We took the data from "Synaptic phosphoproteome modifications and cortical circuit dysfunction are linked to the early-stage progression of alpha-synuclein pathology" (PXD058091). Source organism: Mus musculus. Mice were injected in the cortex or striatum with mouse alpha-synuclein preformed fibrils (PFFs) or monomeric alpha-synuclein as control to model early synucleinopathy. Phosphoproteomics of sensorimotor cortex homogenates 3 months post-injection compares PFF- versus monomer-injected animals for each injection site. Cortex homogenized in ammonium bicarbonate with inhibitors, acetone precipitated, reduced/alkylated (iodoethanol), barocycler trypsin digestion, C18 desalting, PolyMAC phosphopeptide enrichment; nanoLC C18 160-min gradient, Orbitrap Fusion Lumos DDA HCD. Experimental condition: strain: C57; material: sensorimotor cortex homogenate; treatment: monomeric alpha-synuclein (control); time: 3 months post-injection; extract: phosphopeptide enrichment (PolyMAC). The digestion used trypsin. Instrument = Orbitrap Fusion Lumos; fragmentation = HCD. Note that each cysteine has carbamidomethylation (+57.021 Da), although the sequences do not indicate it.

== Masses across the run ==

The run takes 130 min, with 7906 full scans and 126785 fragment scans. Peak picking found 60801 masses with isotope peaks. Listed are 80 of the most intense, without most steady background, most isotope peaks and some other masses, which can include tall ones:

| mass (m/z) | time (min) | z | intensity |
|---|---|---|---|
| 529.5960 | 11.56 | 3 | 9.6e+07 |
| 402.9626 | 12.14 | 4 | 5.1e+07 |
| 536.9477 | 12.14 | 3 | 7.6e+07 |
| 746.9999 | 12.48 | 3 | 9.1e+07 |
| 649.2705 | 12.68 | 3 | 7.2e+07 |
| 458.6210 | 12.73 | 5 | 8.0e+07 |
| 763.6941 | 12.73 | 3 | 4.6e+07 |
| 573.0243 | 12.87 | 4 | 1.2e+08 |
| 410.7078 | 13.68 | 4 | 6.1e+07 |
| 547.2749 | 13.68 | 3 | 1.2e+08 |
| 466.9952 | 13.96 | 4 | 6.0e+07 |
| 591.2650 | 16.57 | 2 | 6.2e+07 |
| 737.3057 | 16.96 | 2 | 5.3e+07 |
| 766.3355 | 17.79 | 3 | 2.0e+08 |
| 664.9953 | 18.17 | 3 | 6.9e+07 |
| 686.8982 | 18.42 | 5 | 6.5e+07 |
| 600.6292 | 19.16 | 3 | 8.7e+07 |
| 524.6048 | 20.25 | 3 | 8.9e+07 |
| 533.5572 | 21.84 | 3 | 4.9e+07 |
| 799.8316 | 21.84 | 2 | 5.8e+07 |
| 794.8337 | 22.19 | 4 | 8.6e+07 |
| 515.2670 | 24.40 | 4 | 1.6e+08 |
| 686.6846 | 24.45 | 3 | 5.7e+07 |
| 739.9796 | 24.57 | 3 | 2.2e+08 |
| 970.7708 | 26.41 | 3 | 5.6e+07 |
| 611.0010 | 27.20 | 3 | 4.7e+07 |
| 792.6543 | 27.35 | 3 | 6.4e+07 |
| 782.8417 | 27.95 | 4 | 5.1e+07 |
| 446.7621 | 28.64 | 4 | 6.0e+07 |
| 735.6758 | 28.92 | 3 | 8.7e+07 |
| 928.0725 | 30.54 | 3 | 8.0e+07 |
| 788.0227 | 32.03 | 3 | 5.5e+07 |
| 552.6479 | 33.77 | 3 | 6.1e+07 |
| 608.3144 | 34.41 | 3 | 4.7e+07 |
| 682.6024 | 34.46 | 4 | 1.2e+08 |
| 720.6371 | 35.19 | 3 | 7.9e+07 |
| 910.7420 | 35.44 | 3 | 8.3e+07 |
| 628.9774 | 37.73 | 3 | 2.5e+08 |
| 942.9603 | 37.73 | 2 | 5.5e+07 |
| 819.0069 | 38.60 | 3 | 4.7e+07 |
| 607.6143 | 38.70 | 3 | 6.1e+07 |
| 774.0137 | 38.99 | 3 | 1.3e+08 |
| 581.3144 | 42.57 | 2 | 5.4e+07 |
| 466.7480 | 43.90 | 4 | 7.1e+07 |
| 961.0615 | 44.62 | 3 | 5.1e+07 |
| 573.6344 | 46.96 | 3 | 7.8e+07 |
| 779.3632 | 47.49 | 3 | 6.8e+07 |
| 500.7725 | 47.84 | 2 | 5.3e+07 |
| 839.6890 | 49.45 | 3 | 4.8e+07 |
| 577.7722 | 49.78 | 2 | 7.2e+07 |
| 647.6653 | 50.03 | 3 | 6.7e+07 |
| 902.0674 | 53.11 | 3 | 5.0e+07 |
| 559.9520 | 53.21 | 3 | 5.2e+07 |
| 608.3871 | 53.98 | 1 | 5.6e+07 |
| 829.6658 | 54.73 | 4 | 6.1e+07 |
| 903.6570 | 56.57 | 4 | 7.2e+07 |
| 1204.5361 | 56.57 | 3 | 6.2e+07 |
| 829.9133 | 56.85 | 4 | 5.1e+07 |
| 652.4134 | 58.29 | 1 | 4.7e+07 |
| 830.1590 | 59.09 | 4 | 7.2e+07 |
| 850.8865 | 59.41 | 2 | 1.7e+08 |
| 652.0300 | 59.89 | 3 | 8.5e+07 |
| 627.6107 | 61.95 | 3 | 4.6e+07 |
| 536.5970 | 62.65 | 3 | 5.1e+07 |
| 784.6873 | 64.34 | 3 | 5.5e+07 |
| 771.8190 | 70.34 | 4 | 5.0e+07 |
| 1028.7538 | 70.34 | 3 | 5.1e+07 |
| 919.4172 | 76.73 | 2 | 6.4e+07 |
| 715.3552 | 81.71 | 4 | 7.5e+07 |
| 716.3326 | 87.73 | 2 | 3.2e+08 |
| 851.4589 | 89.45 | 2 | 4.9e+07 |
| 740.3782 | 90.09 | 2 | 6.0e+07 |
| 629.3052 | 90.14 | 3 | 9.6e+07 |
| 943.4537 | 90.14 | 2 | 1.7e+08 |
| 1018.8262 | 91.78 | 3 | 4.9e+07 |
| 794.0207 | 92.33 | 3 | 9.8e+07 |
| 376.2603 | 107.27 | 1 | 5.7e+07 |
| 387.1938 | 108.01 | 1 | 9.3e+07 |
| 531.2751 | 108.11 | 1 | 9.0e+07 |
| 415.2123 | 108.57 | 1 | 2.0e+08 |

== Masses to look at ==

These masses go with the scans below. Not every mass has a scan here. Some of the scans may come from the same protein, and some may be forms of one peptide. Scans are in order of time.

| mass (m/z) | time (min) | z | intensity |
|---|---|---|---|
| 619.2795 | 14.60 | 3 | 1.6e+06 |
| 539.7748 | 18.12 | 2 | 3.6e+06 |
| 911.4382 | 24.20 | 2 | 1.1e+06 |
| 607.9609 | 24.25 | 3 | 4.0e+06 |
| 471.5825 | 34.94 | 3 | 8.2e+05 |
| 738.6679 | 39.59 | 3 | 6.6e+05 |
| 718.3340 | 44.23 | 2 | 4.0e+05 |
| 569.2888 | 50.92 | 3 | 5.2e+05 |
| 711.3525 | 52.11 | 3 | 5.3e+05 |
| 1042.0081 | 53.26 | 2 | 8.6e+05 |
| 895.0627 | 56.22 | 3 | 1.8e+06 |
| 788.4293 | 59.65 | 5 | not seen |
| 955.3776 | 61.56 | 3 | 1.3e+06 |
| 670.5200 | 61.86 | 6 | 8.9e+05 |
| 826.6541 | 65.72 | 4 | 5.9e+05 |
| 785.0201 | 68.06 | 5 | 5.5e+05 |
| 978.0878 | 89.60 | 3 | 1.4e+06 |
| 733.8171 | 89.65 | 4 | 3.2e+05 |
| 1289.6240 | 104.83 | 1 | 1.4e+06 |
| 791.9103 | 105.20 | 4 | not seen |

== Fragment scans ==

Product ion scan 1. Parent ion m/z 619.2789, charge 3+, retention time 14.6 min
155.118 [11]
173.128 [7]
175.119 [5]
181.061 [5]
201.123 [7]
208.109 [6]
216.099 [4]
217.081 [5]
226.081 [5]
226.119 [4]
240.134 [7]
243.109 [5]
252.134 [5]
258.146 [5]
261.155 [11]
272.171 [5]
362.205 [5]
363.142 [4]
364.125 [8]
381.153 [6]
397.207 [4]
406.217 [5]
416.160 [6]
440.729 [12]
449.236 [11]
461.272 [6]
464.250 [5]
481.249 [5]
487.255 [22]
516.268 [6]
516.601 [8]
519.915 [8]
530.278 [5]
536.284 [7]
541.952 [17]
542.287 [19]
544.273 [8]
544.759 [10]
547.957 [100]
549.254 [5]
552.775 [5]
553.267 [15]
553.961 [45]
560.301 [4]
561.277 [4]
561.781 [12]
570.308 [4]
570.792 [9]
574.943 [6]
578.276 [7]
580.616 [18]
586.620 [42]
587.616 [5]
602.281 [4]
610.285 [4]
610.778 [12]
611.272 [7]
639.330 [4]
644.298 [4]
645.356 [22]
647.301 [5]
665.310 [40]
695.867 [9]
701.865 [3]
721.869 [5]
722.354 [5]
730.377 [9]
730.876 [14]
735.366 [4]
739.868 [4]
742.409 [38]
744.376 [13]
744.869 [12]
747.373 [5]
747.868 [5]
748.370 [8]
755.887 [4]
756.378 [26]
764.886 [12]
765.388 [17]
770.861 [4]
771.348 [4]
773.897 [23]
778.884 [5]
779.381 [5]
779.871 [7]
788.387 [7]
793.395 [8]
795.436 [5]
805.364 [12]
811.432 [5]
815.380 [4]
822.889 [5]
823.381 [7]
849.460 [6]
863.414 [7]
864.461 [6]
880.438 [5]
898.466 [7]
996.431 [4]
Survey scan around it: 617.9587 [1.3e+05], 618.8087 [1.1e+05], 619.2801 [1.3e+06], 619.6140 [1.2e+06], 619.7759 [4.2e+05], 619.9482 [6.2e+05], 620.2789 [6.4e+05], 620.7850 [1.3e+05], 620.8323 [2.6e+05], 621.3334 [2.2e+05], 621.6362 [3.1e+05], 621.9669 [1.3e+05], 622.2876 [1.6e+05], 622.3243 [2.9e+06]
Explained peaks: 362.205 (y3), 449.236 (y4), 578.276 (y5), 665.310 (y6), 397.207 (y7²⁺), 880.438 (y8), 201.123 (b2), 258.146 (y2-NH3), 647.301 (y6-H2O), 863.414 (y8-NH3), 561.277 (y11-H3PO4²⁺), 639.330 (y12-H3PO4²⁺), 695.867 (y13-H3PO4²⁺), 822.889 (y15-H3PO4²⁺), 173.128 (a2), 586.620 (p-H3PO4³⁺)
Suggested sequence: LSS(ph)LRAS(ph)TSKSESSQK
Match probability: 75%
Also possible: LSS(ph)LRAST(ph)SKSESSQK (20%)
Localization is not certain.
Source protein: Small ribosomal subunit protein eS6 (Rps6, P62754)

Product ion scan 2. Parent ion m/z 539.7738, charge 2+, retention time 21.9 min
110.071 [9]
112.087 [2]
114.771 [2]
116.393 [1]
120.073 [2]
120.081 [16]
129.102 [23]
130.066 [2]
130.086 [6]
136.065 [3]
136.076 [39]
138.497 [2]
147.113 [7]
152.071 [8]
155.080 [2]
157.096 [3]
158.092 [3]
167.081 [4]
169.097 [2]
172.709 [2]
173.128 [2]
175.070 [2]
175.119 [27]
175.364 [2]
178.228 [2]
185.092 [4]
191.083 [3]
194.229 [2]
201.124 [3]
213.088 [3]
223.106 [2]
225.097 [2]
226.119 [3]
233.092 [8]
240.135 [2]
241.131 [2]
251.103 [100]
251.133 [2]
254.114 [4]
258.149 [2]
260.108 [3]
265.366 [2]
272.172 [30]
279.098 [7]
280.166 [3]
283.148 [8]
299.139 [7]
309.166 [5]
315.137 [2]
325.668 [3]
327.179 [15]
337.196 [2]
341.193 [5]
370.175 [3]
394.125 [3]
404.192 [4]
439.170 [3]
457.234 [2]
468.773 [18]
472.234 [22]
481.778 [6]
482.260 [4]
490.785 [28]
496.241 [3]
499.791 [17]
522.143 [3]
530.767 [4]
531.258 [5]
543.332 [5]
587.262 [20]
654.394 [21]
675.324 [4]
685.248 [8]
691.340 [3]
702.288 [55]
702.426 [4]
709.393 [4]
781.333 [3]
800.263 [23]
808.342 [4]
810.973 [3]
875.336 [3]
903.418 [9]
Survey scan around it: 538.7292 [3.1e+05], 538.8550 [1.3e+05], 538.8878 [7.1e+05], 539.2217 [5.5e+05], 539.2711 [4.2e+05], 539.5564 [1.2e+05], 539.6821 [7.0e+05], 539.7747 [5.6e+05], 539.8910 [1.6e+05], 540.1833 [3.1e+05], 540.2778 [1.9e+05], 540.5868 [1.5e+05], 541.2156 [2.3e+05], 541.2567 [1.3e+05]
Explained peaks: none
Suggested sequence: no reliable match

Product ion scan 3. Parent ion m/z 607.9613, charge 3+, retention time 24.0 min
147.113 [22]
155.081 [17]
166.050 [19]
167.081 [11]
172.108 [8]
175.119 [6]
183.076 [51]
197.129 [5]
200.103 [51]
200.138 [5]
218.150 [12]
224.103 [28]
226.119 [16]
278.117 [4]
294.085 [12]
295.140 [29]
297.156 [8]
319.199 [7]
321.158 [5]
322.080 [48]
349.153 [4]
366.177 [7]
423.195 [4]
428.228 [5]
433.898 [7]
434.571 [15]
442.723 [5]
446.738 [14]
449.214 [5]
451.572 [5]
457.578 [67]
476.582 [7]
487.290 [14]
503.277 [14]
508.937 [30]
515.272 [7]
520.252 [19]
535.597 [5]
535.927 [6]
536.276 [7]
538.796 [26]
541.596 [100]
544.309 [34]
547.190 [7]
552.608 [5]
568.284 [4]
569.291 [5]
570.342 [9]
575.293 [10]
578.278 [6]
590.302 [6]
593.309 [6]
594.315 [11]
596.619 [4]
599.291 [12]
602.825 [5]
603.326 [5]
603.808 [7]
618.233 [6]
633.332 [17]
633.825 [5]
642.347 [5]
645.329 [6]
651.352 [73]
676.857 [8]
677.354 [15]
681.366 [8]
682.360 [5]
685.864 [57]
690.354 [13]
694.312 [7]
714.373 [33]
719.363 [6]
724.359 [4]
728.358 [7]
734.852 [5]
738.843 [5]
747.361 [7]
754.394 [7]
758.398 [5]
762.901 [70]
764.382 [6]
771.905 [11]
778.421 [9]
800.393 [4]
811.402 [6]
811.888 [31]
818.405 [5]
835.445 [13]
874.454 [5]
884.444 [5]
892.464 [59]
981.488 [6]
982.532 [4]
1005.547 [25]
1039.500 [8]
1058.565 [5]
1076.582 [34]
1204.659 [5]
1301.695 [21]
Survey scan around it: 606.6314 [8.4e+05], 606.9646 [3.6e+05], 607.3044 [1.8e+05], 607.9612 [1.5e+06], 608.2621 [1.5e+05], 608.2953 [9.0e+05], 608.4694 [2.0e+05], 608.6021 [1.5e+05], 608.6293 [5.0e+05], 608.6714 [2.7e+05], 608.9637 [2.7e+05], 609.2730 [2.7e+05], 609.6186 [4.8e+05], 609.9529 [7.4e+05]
Explained peaks: 147.113 (y1), 218.150 (y2), 319.199 (y3), 487.290 (y5), 544.309 (y6), 681.366 (y7), 778.421 (y8), 835.445 (y9), 892.464 (y10), 446.738 (y10²⁺), 1005.547 (y11), 503.277 (y11²⁺), 1076.582 (y12), 538.796 (y12²⁺), 602.825 (y13²⁺), 1301.695 (y14), 651.352 (y14²⁺), 734.852 (y15²⁺), 811.888 (y17²⁺), 541.596 (y17³⁺), 200.103 (b2), 297.156 (b3), 618.233 (b6), 200.138 (y2-H2O), 874.454 (y10-H2O), 1058.565 (y12-H2O), 594.315 (y13-NH3²⁺), 642.347 (y14-H2O²⁺), 685.864 (y15-H3PO4²⁺), 714.373 (y16-H3PO4²⁺), 762.901 (y17-H3PO4²⁺), 183.076 (b2-NH3), 423.195 (b5-H3PO4), 520.252 (b6-H3PO4), 172.108 (a2), 155.081 (int. PG), 226.119 (int. QP), 322.080 (int. PGS(ph)), 547.190 (int. PGS(ph)PQ), 603.326 (y13²⁺ iso1)
Suggested sequence: AQPGS(ph)PQALGGPHGPATAK
Match probability: 99%
Also possible: none
Source protein: Caskin-1 (Caskin1, Q6P9K8)

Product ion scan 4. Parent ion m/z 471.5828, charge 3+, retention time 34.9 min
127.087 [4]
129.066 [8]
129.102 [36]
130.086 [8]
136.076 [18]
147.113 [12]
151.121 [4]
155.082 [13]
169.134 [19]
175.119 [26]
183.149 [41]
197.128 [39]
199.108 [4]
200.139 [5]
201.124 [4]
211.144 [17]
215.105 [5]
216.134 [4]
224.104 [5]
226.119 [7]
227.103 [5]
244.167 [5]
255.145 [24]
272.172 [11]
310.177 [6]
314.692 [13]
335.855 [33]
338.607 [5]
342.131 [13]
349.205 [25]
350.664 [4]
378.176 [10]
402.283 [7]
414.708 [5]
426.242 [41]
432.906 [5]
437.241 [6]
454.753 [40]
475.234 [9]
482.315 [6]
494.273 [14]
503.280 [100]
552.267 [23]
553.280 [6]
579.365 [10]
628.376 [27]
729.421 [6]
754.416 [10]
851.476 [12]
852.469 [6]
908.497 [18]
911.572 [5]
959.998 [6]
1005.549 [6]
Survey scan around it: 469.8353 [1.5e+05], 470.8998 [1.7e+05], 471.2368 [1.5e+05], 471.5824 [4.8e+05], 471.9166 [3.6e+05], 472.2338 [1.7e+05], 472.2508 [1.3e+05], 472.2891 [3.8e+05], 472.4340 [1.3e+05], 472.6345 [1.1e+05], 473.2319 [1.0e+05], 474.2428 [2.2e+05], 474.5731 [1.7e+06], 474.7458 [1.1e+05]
Explained peaks: 175.119 (y1), 402.283 (y3), 628.376 (y5), 314.692 (y5²⁺), 475.234 (y8²⁺), 552.267 (y10²⁺), 197.128 (b2), 349.205 (y6-H3PO4²⁺), 754.416 (y7-H3PO4), 851.476 (y8-H3PO4), 426.242 (y8-H3PO4²⁺), 908.497 (y9-H3PO4), 454.753 (y9-H3PO4²⁺), 1005.549 (y10-H3PO4), 503.280 (y10-H3PO4²⁺), 169.134 (a2), 127.087 (int. PG-CO), 155.082 (int. PG), 183.149 (int. PL-CO), 199.108 (int. PE-CO), 211.144 (int. PL), 227.103 (int. PE)
Suggested sequence: VPLPGPGS(ph)PEVKR
Match probability: 99%
Also possible: none
Source protein: Caskin-1 (Caskin1, Q6P9K8)

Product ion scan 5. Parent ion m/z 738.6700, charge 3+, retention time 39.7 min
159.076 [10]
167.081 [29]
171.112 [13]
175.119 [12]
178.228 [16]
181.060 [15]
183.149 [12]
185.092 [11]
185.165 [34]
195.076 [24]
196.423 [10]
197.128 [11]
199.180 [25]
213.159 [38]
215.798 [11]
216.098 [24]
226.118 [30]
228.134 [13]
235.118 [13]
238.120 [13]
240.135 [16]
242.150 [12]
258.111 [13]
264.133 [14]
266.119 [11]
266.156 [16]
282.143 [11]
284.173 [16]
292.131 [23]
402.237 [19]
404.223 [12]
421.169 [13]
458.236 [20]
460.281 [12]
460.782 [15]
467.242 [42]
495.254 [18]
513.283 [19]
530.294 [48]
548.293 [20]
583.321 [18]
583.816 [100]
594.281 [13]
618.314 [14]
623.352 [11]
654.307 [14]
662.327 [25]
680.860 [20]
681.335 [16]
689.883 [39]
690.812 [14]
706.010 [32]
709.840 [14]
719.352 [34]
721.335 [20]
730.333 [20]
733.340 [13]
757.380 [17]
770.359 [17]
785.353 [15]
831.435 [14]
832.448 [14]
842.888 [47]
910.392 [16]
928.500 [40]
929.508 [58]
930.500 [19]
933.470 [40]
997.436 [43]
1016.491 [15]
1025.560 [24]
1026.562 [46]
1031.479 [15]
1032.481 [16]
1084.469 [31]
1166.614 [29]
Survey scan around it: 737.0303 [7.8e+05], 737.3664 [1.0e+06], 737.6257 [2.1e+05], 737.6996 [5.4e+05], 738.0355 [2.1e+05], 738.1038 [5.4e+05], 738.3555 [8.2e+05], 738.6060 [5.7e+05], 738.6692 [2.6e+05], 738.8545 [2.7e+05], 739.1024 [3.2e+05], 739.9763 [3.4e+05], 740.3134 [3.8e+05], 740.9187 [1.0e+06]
Explained peaks: 495.254 (y5), 623.352 (y6), 404.223 (y8²⁺), 458.236 (b4), 662.327 (b6), 719.352 (b7), 997.436 (b9), 1084.469 (b10), 933.470 (y10-H3PO4), 467.242 (y10-H3PO4²⁺), 706.010 (p-H3PO4³⁺)
Suggested sequence: RAETFGGYDSVGS(ph)PSKGGSFK
Match probability: 85%
Also possible: none
Source protein: Rho guanine nucleotide exchange factor 18 (Arhgef18, Q6P9R4)

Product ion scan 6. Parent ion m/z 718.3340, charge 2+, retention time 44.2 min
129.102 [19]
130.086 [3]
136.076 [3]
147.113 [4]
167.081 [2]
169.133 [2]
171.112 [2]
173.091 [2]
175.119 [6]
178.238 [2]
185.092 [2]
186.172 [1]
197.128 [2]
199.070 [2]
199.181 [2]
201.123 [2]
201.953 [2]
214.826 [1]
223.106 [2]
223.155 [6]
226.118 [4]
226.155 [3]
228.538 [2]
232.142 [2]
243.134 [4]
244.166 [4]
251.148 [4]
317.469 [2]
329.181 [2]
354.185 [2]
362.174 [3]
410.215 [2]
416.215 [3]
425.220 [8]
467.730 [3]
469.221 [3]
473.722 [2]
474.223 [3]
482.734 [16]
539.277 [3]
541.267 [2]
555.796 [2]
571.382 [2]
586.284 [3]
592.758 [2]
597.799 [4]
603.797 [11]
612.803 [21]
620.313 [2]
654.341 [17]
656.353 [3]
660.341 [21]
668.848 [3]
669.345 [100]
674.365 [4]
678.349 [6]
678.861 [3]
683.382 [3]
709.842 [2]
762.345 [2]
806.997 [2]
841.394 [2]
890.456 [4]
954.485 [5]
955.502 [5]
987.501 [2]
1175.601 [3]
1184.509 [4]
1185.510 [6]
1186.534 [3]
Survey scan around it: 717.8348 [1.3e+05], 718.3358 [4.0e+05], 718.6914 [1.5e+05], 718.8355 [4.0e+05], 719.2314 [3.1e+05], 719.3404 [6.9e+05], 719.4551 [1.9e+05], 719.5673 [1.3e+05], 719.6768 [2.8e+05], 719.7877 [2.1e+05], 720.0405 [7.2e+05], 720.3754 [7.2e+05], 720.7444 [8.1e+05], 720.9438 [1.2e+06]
Explained peaks: none
Suggested sequence: unknown

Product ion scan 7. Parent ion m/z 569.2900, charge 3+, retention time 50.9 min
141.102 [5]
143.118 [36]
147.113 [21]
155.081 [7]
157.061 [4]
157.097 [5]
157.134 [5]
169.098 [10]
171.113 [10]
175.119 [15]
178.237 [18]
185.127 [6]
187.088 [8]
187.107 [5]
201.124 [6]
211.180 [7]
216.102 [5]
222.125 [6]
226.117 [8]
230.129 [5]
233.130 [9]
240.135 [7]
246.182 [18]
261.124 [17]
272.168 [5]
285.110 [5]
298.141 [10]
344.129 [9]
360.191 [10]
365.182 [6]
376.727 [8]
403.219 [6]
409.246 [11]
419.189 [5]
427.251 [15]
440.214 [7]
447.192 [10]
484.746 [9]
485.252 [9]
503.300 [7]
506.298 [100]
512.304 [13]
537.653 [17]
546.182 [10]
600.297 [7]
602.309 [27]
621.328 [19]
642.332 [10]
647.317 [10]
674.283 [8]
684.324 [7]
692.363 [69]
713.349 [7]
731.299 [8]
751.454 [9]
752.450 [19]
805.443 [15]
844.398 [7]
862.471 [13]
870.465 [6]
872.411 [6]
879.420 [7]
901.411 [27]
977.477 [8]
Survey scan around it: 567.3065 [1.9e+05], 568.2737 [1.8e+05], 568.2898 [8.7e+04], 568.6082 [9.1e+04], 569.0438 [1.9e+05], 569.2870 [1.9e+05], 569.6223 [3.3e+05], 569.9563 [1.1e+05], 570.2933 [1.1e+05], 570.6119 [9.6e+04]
Explained peaks: 147.113 (y1), 246.182 (y2), 409.246 (y3), 506.298 (y4), 621.328 (y5), 692.363 (y6), 805.443 (y7), 403.219 (y7²⁺), 862.471 (y8), 171.113 (b2), 642.332 (b6), 365.182 (b7²⁺), 844.398 (b8), 901.411 (b9), 141.102 (b3-H2O²⁺), 143.118 (a2), 157.134 (int. LA-CO), 185.127 (int. LA), 233.130 (int. PY-CO), 261.124 (int. PY), 344.129 (int. PMD), 360.191 (int. PYV), 447.192 (int. ADPY)
Suggested sequence: GLKPMDSN(deam)GLADPYVK
Match probability: 95%
Also possible: none
Source protein: Rabphilin-3A (Rph3a, P47708)

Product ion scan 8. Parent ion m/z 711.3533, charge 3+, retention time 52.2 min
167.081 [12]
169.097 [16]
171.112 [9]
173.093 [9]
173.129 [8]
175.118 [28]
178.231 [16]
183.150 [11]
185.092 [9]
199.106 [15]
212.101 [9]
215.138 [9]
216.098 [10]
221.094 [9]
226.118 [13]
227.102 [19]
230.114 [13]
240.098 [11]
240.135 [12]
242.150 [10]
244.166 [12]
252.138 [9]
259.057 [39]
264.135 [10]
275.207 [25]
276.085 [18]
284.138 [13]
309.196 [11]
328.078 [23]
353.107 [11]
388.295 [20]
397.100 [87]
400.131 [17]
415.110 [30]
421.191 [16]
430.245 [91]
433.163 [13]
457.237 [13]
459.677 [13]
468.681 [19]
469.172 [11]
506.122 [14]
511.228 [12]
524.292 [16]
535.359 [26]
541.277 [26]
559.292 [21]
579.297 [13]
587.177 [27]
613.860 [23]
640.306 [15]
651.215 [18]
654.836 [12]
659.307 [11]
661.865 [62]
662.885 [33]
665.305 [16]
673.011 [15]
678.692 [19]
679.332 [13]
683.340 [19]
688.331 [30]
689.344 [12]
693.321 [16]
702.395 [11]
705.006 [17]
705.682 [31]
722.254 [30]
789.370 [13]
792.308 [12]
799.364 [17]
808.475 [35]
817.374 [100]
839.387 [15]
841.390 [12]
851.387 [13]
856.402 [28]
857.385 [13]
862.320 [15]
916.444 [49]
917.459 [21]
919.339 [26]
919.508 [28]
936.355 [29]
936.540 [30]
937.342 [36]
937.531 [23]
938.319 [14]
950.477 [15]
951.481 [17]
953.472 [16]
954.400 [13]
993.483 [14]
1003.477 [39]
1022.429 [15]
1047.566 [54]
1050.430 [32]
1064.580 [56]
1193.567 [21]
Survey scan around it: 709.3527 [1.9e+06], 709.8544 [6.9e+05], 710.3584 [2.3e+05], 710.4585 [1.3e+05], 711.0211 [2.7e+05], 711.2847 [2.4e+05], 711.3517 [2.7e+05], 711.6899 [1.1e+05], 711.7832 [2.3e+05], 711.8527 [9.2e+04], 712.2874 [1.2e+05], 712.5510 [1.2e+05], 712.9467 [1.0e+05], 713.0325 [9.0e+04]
Explained peaks: 275.207 (y2), 388.295 (y3), 535.359 (y4), 808.475 (y6), 936.540 (y7), 1064.580 (y8), 919.508 (y7-NH3), 1047.566 (y8-NH3), 524.292 (y8-NH3²⁺), 993.483 (y17-NH3²⁺), 651.215 (b5-NH3), 722.254 (b6-NH3), 792.308 (b7-H2O), 799.364 (b8-H3PO4), 856.402 (b9-H3PO4), 936.355 (b9-H2O), 937.342 (b9-NH3), 468.681 (b9-H2O²⁺), 469.172 (b9-NH3²⁺), 1050.430 (b10-NH3), 693.321 (b13-H3PO4²⁺), 705.006 (p-H2O³⁺), 212.101 (int. AAS-H2O), 216.098 (int. ASG), 230.114 (int. AAS), 421.191 (int. CLF)
Suggested sequence: QRSS(ph)EAASGIQQCLFLKK at M+1
Match probability: 55%
Also possible: QRS(ph)SEAASGIQQCLFLKK at M+1 (35%)
Localization is not certain.
Source protein: E3 ubiquitin-protein ligase TRIM32 (Trim32, Q8CH72)

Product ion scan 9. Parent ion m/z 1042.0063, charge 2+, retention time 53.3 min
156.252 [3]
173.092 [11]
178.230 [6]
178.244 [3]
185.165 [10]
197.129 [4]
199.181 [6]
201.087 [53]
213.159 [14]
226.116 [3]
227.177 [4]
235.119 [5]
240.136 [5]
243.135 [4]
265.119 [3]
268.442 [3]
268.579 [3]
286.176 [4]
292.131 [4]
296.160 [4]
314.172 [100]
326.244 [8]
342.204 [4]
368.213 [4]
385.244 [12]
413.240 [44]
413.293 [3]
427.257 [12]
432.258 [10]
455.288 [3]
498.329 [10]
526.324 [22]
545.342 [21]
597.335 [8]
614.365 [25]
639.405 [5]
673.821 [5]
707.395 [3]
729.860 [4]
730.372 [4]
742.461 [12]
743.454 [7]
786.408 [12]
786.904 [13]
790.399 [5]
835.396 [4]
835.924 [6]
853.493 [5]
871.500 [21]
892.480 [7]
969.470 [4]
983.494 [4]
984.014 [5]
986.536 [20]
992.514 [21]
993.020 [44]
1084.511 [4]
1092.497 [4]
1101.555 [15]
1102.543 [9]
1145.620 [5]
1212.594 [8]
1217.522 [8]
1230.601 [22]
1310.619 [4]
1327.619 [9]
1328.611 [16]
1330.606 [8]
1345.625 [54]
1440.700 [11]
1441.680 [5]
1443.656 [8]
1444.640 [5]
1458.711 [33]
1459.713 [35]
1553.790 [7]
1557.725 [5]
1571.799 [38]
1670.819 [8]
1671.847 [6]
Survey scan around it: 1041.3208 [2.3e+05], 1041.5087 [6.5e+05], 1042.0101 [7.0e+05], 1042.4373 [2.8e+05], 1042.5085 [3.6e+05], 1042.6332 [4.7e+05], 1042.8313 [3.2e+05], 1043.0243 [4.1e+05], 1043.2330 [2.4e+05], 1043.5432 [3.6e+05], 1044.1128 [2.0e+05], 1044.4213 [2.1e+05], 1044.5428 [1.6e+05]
Explained peaks: 432.258 (y3), 545.342 (y4), 969.470 (y7), 1084.511 (y8), 835.396 (y13²⁺), 201.087 (b2), 314.172 (b3), 413.240 (b4), 526.324 (b5), 639.405 (b6), 614.365 (y5-H3PO4), 742.461 (y6-H3PO4), 871.500 (y7-H3PO4), 986.536 (y8-H3PO4), 1101.555 (y9-H3PO4), 1230.601 (y10-H3PO4), 1345.625 (y11-H3PO4), 1458.711 (y12-H3PO4), 729.860 (y12-H3PO4²⁺), 1571.799 (y13-H3PO4), 786.408 (y13-H3PO4²⁺), 835.924 (y14-H3PO4²⁺), 892.480 (y15-H3PO4²⁺), 296.160 (b3-H2O), 173.092 (a2), 286.176 (a3), 385.244 (a4), 498.329 (a5), 992.514 (p-H3PO4²⁺), 185.165 (int. LV-CO), 199.181 (int. LI-CO), 213.159 (int. LV), 227.177 (int. LI), 243.135 (int. EL), 326.244 (int. LVL), 342.204 (int. ELV), 455.288 (int. ELVL), 786.904 (y13-H3PO4²⁺ iso1), 993.020 (p-H3PO4²⁺ iso1), 1459.713 (y12-H3PO4 iso1)
Suggested sequence: AELVLIDEDDEKS(ph)LREK at M+1
Match probability: 90%
Also possible: none
Source protein: Isoform 7 of PALM2-AKAP2 fusion protein (Pakap, O54931-7)

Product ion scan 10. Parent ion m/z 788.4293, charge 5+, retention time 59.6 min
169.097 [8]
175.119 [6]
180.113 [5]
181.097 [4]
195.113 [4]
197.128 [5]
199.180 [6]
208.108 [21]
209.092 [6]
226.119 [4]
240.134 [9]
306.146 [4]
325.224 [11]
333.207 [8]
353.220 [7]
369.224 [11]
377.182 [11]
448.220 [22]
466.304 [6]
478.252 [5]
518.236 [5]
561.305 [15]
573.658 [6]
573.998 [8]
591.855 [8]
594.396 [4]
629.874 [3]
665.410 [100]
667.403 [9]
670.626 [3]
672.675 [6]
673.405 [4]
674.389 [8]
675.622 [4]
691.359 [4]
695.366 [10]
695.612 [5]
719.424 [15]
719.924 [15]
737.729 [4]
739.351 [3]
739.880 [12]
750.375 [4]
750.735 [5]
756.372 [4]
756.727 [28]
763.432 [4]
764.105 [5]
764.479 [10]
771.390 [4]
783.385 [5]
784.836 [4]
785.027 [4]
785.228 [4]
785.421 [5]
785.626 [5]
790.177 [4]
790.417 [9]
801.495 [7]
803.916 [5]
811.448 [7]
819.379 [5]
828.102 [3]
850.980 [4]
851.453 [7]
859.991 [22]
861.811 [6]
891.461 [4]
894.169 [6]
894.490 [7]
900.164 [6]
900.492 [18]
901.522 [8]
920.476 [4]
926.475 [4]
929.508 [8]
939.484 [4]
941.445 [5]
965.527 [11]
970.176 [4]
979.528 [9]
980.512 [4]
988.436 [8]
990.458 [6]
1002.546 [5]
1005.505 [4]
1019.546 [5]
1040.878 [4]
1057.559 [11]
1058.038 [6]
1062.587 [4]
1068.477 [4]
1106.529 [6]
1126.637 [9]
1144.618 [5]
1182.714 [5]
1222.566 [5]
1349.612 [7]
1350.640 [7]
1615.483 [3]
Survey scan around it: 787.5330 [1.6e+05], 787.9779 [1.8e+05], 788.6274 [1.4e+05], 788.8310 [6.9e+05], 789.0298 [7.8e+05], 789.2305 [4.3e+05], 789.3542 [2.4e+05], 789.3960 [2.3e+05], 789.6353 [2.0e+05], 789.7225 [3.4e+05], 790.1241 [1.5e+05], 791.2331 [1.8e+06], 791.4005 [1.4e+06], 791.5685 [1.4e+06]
Explained peaks: 175.119 (y1), 369.224 (y3), 665.410 (y6), 333.207 (y6²⁺), 764.479 (y7), 901.522 (y8), 1182.714 (y11), 591.855 (y11²⁺), 719.424 (y14²⁺), 811.448 (y16²⁺), 859.991 (y17²⁺), 573.658 (y17³⁺), 926.475 (y27³⁺), 226.119 (b2), 629.874 (b13²⁺), 850.980 (y17-H2O²⁺), 208.108 (b2-H2O), 209.092 (b2-NH3), 306.146 (b3-NH3), 377.182 (b4-NH3), 448.220 (b5-NH3), 561.305 (b6-NH3), 673.405 (b7-H2O), 674.389 (b7-NH3), 801.495 (b8-H2O), 1144.618 (b12-NH3), 784.836 (p-H2O⁵⁺), 785.027 (p-NH3⁵⁺), 169.097 (int. PA), 195.113 (int. PP), 197.128 (int. PV), 240.134 (int. PAA), 325.224 (int. PVK), 353.220 (int. PAAL), 466.304 (int. PAALI), 594.396 (int. PAALIK), 573.998 (y17³⁺ iso1), 719.924 (y14²⁺ iso1), 785.228 (p-NH3⁵⁺ iso1)
Suggested sequence: QPPAALIKPASSPPSQSAS(ph)PVKPPSPGTPALHVPAKPPR
Match probability: 40%
Also possible: QPPAALIKPASS(ph)PPSQSASPVKPPSPGTPALHVPAKPPR (25%); QPPAALIKPASSPPSQS(ph)ASPVKPPSPGTPALHVPAKPPR (10%); QPPAALIKPASSPPS(ph)QSASPVKPPSPGTPALHVPAKPPR (10%)
Localization is not certain.
Source protein: Caskin-1 (Caskin1, Q6P9K8), if the peptide is right

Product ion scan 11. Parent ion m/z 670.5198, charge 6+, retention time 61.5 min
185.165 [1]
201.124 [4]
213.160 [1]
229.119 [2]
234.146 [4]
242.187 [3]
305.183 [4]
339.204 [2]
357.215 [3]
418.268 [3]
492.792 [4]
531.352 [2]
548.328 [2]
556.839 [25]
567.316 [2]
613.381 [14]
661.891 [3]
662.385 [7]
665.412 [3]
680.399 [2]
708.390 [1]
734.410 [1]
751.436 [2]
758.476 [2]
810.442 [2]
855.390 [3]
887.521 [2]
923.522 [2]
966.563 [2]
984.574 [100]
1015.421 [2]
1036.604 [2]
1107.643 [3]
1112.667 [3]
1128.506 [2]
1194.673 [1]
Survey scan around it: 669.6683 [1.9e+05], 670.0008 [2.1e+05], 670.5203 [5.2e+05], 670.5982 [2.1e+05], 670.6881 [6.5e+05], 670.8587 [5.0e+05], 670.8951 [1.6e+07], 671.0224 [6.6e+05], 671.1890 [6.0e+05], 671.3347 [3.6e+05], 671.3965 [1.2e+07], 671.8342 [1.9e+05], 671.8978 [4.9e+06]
Explained peaks: 665.412 (y6), 708.390 (y20³⁺), 661.891 (y13-H3PO4²⁺)
Suggested sequence: QPPAALIKPASS(ph)PPSQSASPVKPPSPGT(ph)PALHVPAKPPR
Match probability: 10%
Also possible: QPPAALIKPASSPPSQSAS(ph)PVKPPSPGT(ph)PALHVPAKPPR (10%); QPPAALIKPASSPPSQSASPVKPPS(ph)PGT(ph)PALHVPAKPPR (5%); QPPAALIKPASS(ph)PPSQSASPVKPPS(ph)PGTPALHVPAKPPR (5%)
Localization is not certain.
Source protein: Caskin-1 (Caskin1, Q6P9K8), if the peptide is right
Likely interfering peptide: DLKPENLLLASK, 2+, precursor 670.89. Ions: 229.119 (b2), 234.146 (y2), 305.183 (y3), 357.215 (b3), 418.268 (y4), 531.352 (y5), 758.476 (y7), 887.521 (y8), 923.522 (b8), 984.574 (y9), 1036.604 (b9), 1107.643 (b10), 1112.667 (y10), 1194.673 (b11)

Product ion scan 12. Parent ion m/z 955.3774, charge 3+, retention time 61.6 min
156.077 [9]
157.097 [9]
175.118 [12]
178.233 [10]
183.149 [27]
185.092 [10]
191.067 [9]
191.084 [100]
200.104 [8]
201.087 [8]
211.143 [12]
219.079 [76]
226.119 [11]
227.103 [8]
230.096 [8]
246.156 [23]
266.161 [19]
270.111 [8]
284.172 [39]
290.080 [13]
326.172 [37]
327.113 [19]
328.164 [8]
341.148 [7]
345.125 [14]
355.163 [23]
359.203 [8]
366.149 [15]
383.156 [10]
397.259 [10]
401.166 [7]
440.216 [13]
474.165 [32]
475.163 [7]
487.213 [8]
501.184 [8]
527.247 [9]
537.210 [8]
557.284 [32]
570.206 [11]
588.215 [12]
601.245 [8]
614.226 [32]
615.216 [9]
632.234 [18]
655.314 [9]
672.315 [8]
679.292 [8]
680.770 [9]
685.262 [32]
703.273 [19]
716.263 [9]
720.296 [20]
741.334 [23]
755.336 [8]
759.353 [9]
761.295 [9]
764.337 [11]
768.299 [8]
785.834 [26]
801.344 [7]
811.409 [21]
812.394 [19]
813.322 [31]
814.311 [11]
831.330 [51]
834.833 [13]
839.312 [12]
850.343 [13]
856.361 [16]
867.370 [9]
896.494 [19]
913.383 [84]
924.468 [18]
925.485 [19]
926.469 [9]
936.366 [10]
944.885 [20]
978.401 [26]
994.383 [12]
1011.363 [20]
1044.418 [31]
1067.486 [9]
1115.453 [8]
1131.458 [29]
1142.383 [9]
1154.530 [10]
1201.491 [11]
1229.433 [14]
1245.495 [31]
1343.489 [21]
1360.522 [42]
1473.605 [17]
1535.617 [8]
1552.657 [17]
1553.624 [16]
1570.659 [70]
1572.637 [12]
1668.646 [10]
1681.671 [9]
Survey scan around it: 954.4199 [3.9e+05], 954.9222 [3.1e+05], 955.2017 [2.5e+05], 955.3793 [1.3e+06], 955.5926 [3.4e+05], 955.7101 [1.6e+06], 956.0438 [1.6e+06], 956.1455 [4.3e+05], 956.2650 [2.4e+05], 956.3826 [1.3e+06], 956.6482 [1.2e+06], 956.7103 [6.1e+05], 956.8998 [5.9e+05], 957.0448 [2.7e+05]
Explained peaks: 284.172 (y2), 397.259 (y3), 557.284 (y4), 672.315 (y5), 1011.363 (y8), 1142.383 (y9), 1229.433 (y10), 615.216 (y10²⁺), 1343.489 (y11), 1668.646 (y14), 834.833 (y14²⁺), 219.079 (b2), 366.149 (b3), 839.312 (b7), 266.161 (y2-H2O), 741.334 (y6-H3PO4), 856.361 (y7-H3PO4), 913.383 (y8-H3PO4), 1044.418 (y9-H3PO4), 1131.458 (y10-H3PO4), 1245.495 (y11-H3PO4), 1360.522 (y12-H3PO4), 680.770 (y12-H3PO4²⁺), 1473.605 (y13-H3PO4), 1570.659 (y14-H3PO4), 785.834 (y14-H3PO4²⁺), 191.084 (a2), 157.097 (int. PS-CO), 183.149 (int. PL-CO), 185.092 (int. PS), 200.104 (int. AQ), 211.143 (int. PL), 226.119 (int. QP), 290.080 (int. CE), 326.172 (int. PLD), 327.113 (int. PSC-H2O), 345.125 (int. PSC), 440.216 (int. PLDN), 474.165 (int. PSCE), 527.247 (int. PLDNS), 632.234 (int. PSCEGT)
Suggested sequence: SMFPSCEGTAQPLDNSMGDS(ph)DCLHK
Match probability: 99%
Also possible: none
Source protein: Cannabinoid receptor 1 (Cnr1, P47746)

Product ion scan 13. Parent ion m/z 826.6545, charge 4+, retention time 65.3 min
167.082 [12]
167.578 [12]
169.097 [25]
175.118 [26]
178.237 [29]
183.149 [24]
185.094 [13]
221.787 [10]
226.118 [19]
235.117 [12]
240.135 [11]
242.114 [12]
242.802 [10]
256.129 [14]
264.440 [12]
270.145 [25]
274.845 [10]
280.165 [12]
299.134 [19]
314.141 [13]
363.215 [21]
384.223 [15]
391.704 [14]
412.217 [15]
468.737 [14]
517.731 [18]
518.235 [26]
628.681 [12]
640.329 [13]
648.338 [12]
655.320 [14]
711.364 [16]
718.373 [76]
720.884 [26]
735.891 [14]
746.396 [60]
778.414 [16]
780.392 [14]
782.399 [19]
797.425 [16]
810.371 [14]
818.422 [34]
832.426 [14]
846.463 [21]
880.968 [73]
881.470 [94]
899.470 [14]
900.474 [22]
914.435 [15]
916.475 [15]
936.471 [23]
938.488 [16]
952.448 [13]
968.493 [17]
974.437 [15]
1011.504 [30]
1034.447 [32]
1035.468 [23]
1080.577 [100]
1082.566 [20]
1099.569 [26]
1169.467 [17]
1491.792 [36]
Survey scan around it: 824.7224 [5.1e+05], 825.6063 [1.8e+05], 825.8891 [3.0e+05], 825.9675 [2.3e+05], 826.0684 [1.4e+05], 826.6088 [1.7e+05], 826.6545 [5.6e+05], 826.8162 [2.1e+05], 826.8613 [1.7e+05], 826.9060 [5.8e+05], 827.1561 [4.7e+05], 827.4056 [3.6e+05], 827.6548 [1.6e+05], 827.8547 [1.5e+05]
Explained peaks: 718.373 (y7), 846.463 (y8), 1080.577 (y10), 1491.792 (y14), 746.396 (y14²⁺), 832.426 (y16²⁺), 880.968 (y17²⁺), 1011.504 (y20²⁺), 242.114 (b3-H3PO4), 640.329 (b7-H3PO4), 711.364 (b8-H3PO4), 782.399 (b9-H3PO4), 1034.447 (b11-H2O), 256.129 (int. SPA), 270.145 (int. PAT), 299.134 (int. PSN), 363.215 (int. PHK), 412.217 (int. PSNI), 881.470 (y17²⁺ iso1)
Suggested sequence: TAS(ph)PLSTAAATMVSSSPATPSNIPHKPSQSTAK
Match probability: 65%
Also possible: TASPLS(ph)TAAATMVSSSPATPSNIPHKPSQSTAK (10%); T(ph)ASPLSTAAATMVSSSPATPSNIPHKPSQSTAK (10%)
Localization is not certain.
Source protein: CAP-Gly domain-containing linker protein 1 (Clip1, Q922J3)

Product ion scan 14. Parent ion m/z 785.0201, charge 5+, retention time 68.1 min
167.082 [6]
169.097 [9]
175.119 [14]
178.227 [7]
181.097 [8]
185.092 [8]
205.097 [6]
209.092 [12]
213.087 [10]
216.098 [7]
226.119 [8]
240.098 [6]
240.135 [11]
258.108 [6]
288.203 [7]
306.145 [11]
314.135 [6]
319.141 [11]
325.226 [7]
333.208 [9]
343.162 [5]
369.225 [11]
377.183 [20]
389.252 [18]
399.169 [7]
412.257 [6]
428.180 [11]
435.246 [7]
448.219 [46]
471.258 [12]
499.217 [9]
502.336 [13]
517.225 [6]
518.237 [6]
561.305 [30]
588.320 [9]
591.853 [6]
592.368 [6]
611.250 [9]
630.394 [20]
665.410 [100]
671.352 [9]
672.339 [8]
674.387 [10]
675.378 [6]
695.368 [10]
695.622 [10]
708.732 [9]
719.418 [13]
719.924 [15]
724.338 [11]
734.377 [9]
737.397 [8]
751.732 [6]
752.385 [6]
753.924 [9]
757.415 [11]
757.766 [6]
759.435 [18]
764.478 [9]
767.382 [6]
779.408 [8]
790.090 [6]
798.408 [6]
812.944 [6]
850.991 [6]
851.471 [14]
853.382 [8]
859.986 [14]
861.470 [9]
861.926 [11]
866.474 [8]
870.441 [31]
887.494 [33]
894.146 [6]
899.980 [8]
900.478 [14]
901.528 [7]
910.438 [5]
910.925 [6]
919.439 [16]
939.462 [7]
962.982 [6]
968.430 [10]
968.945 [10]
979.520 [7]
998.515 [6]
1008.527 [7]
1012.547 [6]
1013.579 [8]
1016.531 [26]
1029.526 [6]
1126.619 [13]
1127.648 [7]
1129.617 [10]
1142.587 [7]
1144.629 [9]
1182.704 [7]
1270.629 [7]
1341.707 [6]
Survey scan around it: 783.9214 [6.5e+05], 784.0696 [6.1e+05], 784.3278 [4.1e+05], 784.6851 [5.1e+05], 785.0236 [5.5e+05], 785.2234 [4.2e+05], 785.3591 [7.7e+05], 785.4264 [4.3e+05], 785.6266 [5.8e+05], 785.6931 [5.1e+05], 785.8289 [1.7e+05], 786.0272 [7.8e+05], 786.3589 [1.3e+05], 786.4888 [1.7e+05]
Explained peaks: 175.119 (y1), 369.225 (y3), 665.410 (y6), 333.208 (y6²⁺), 764.478 (y7), 901.528 (y8), 1182.704 (y11), 591.853 (y11²⁺), 719.418 (y14²⁺), 859.986 (y17²⁺), 737.397 (y21³⁺), 790.090 (y23³⁺), 894.146 (y26³⁺), 209.092 (b2), 306.145 (b3), 377.183 (b4), 448.219 (b5), 561.305 (b6), 674.387 (b7), 1144.629 (b12), 767.382 (b23³⁺), 753.924 (y15-H2O²⁺), 850.991 (y17-H2O²⁺), 851.471 (y17-NH3²⁺), 1013.579 (y20-NH3²⁺), 1126.619 (b12-H2O), 181.097 (a2), 240.135 (int. PAA), 343.162 (int. PASS), 719.924 (y14²⁺ iso1)
Suggested sequence: (pyro)-QPPAALIKPASSPPSQSAS(ph)PVKPPSPGTPALHVPAKPPR
Match probability: 30%
Also possible: (pyro)-QPPAALIKPASS(ph)PPSQSASPVKPPSPGTPALHVPAKPPR (20%); (pyro)-QPPAALIKPASSPPSQSASPVKPPS(ph)PGTPALHVPAKPPR (20%); (pyro)-QPPAALIKPASSPPSQS(ph)ASPVKPPSPGTPALHVPAKPPR (10%)
Localization is not certain.
Source protein: Caskin-1 (Caskin1, Q6P9K8), if the peptide is right

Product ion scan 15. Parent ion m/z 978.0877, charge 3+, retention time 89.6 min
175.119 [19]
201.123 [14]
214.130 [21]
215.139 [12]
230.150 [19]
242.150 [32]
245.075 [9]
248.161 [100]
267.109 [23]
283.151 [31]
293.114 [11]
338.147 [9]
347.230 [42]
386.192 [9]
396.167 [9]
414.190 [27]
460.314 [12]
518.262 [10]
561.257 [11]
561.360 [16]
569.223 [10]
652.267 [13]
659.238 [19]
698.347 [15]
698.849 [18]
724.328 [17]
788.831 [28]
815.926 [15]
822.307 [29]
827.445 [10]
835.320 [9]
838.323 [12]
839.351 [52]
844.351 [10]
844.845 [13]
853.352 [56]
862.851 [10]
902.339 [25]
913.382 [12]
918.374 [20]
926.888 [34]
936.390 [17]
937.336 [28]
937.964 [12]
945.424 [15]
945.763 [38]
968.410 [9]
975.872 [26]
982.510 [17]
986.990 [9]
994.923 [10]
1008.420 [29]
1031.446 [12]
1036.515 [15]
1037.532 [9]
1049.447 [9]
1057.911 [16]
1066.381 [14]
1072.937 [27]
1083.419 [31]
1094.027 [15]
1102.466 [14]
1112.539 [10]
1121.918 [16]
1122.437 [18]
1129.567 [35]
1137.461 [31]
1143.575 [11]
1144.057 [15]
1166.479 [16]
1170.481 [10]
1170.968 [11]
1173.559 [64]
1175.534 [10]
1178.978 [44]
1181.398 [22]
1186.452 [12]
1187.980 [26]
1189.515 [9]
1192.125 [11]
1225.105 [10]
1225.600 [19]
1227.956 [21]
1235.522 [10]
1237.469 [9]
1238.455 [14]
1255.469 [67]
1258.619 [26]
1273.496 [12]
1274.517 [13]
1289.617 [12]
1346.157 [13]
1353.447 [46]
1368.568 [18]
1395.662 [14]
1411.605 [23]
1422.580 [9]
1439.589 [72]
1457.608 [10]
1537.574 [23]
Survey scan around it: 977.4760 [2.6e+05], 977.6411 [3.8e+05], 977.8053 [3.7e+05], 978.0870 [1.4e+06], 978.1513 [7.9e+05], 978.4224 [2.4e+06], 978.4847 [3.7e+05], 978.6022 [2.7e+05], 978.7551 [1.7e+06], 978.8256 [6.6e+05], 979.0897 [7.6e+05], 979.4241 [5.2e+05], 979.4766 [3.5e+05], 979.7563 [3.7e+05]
Explained peaks: 248.161 (y2), 347.230 (y3), 460.314 (y4), 561.360 (y5), 982.510 (y8), 1129.567 (y9), 1258.619 (y10), 698.347 (y11²⁺), 214.130 (b2), 659.238 (b5), 822.307 (b6), 937.336 (b7), 1066.381 (b8), 1181.398 (b9), 1353.447 (b11), 1537.574 (b13), 902.339 (b15²⁺), 975.872 (b16²⁺), 1121.918 (b18²⁺), 1186.452 (b19²⁺), 230.150 (y2-H2O), 1112.539 (y9-NH3), 283.151 (b3-H3PO4), 414.190 (b4-H3PO4), 561.257 (b5-H3PO4), 724.328 (b6-H3PO4), 839.351 (b7-H3PO4), 1083.419 (b9-H3PO4), 1255.469 (b11-H3PO4), 1368.568 (b12-H3PO4), 1439.589 (b13-H3PO4), 788.831 (b14-H3PO4²⁺), 853.352 (b15-H3PO4²⁺), 926.888 (b16-H3PO4²⁺), 1008.420 (b17-H3PO4²⁺), 1072.937 (b18-H3PO4²⁺), 1137.461 (b19-H3PO4²⁺), 1187.980 (b20-H3PO4²⁺), 1227.956 (b20-H2O²⁺), 945.424 (p-H3PO4³⁺), 201.123 (int. VT), 215.139 (int. TI), 245.075 (int. DE), 267.109 (int. HE), 293.114 (int. YE), 338.147 (int. AHE), 569.223 (int. EFYE), 698.849 (y11²⁺ iso1), 945.763 (p-H3PO4³⁺ iso1)
Suggested sequence: RGS(ph)MFYDEDGDLAHEFYEETIVTK
Match probability: 99%
Also possible: none
Source protein: Tumor suppressor candidate 2 (Tusc2, Q9WVF8)

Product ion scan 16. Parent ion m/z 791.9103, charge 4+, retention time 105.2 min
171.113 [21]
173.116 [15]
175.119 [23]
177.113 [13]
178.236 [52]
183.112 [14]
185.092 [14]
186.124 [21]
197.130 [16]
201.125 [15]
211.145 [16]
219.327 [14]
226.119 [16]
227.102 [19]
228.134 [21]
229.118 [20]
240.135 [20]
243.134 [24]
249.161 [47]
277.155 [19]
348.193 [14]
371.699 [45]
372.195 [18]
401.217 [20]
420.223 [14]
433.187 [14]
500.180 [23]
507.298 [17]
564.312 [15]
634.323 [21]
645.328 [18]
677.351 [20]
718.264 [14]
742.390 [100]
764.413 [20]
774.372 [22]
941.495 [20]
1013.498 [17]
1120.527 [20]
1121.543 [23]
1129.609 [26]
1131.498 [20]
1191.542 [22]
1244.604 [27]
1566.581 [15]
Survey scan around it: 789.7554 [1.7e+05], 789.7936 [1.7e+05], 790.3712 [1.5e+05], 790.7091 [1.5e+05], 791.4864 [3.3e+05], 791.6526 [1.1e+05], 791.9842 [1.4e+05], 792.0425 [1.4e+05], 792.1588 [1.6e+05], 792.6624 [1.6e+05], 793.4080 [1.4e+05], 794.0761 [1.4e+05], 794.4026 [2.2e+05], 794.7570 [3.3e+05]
Explained peaks: 175.119 (y1), 401.217 (y3), 645.328 (y5), 742.390 (y6), 371.699 (y6²⁺), 1131.498 (y9), 1244.604 (y10), 171.113 (b2), 677.351 (b6)
Suggested sequence: AVEYLTLSSVASTDVLATVLEEMPPFPER
Match probability: 90%
Also possible: none
Source protein: AP-2 complex subunit alpha-1 (Ap2a1, P17426)

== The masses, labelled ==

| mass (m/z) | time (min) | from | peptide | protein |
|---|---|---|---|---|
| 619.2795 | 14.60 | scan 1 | LSS(ph)LRAS(ph)TSKSESSQK (site uncertain) | Rps6 |
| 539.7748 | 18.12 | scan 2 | not assigned | - |
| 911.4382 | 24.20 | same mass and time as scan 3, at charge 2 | AQPGS(ph)PQALGGPHGPATAK | Caskin1 |
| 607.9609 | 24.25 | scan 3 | AQPGS(ph)PQALGGPHGPATAK | Caskin1 |
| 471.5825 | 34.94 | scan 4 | VPLPGPGS(ph)PEVKR | Caskin1 |
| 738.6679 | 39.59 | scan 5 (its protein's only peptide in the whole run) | RAETFGGYDSVGS(ph)PSKGGSFK | Arhgef18 (rests on one peptide) |
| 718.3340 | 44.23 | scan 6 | not assigned | - |
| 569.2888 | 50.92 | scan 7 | GLKPMDSN(deam)GLADPYVK | Rph3a |
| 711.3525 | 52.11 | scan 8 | QRSS(ph)EAASGIQQCLFLKK at M+1 (site uncertain) | Trim32 |
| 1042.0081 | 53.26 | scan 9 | AELVLIDEDDEKS(ph)LREK at M+1 | Pakap |
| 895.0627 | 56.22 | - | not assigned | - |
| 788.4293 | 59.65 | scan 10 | QPPAALIKPASSPPSQSAS(ph)PVKPPSPGTPALHVPAKPPR (only a guess) | Caskin1, if the peptide is right |
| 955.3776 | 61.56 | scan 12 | SMFPSCEGTAQPLDNSMGDS(ph)DCLHK | Cnr1 |
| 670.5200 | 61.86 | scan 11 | QPPAALIKPASS(ph)PPSQSASPVKPPSPGT(ph)PALHVPAKPPR (only a guess) | Caskin1, if the peptide is right |
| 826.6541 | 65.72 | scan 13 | TAS(ph)PLSTAAATMVSSSPATPSNIPHKPSQSTAK (site uncertain) | Clip1 |
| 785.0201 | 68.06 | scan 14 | (pyro)-QPPAALIKPASSPPSQSAS(ph)PVKPPSPGTPALHVPAKPPR (only a guess) | Caskin1, if the peptide is right |
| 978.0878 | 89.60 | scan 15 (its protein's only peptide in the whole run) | RGS(ph)MFYDEDGDLAHEFYEETIVTK | Tusc2 (rests on one peptide) |
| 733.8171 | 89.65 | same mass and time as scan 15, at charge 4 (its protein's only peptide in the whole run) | RGS(ph)MFYDEDGDLAHEFYEETIVTK | Tusc2 (rests on one peptide) |
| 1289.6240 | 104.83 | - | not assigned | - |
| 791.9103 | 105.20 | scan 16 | AVEYLTLSSVASTDVLATVLEEMPPFPER | Ap2a1 |

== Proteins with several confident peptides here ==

- Scans 3 and 4: 2 peptides of Caskin-1 (Caskin1, Q6P9K8). These scans cover residues 787-805 and 1252-1264 of its 1431 residues. Scans 10, 11 and 14 may belong here too.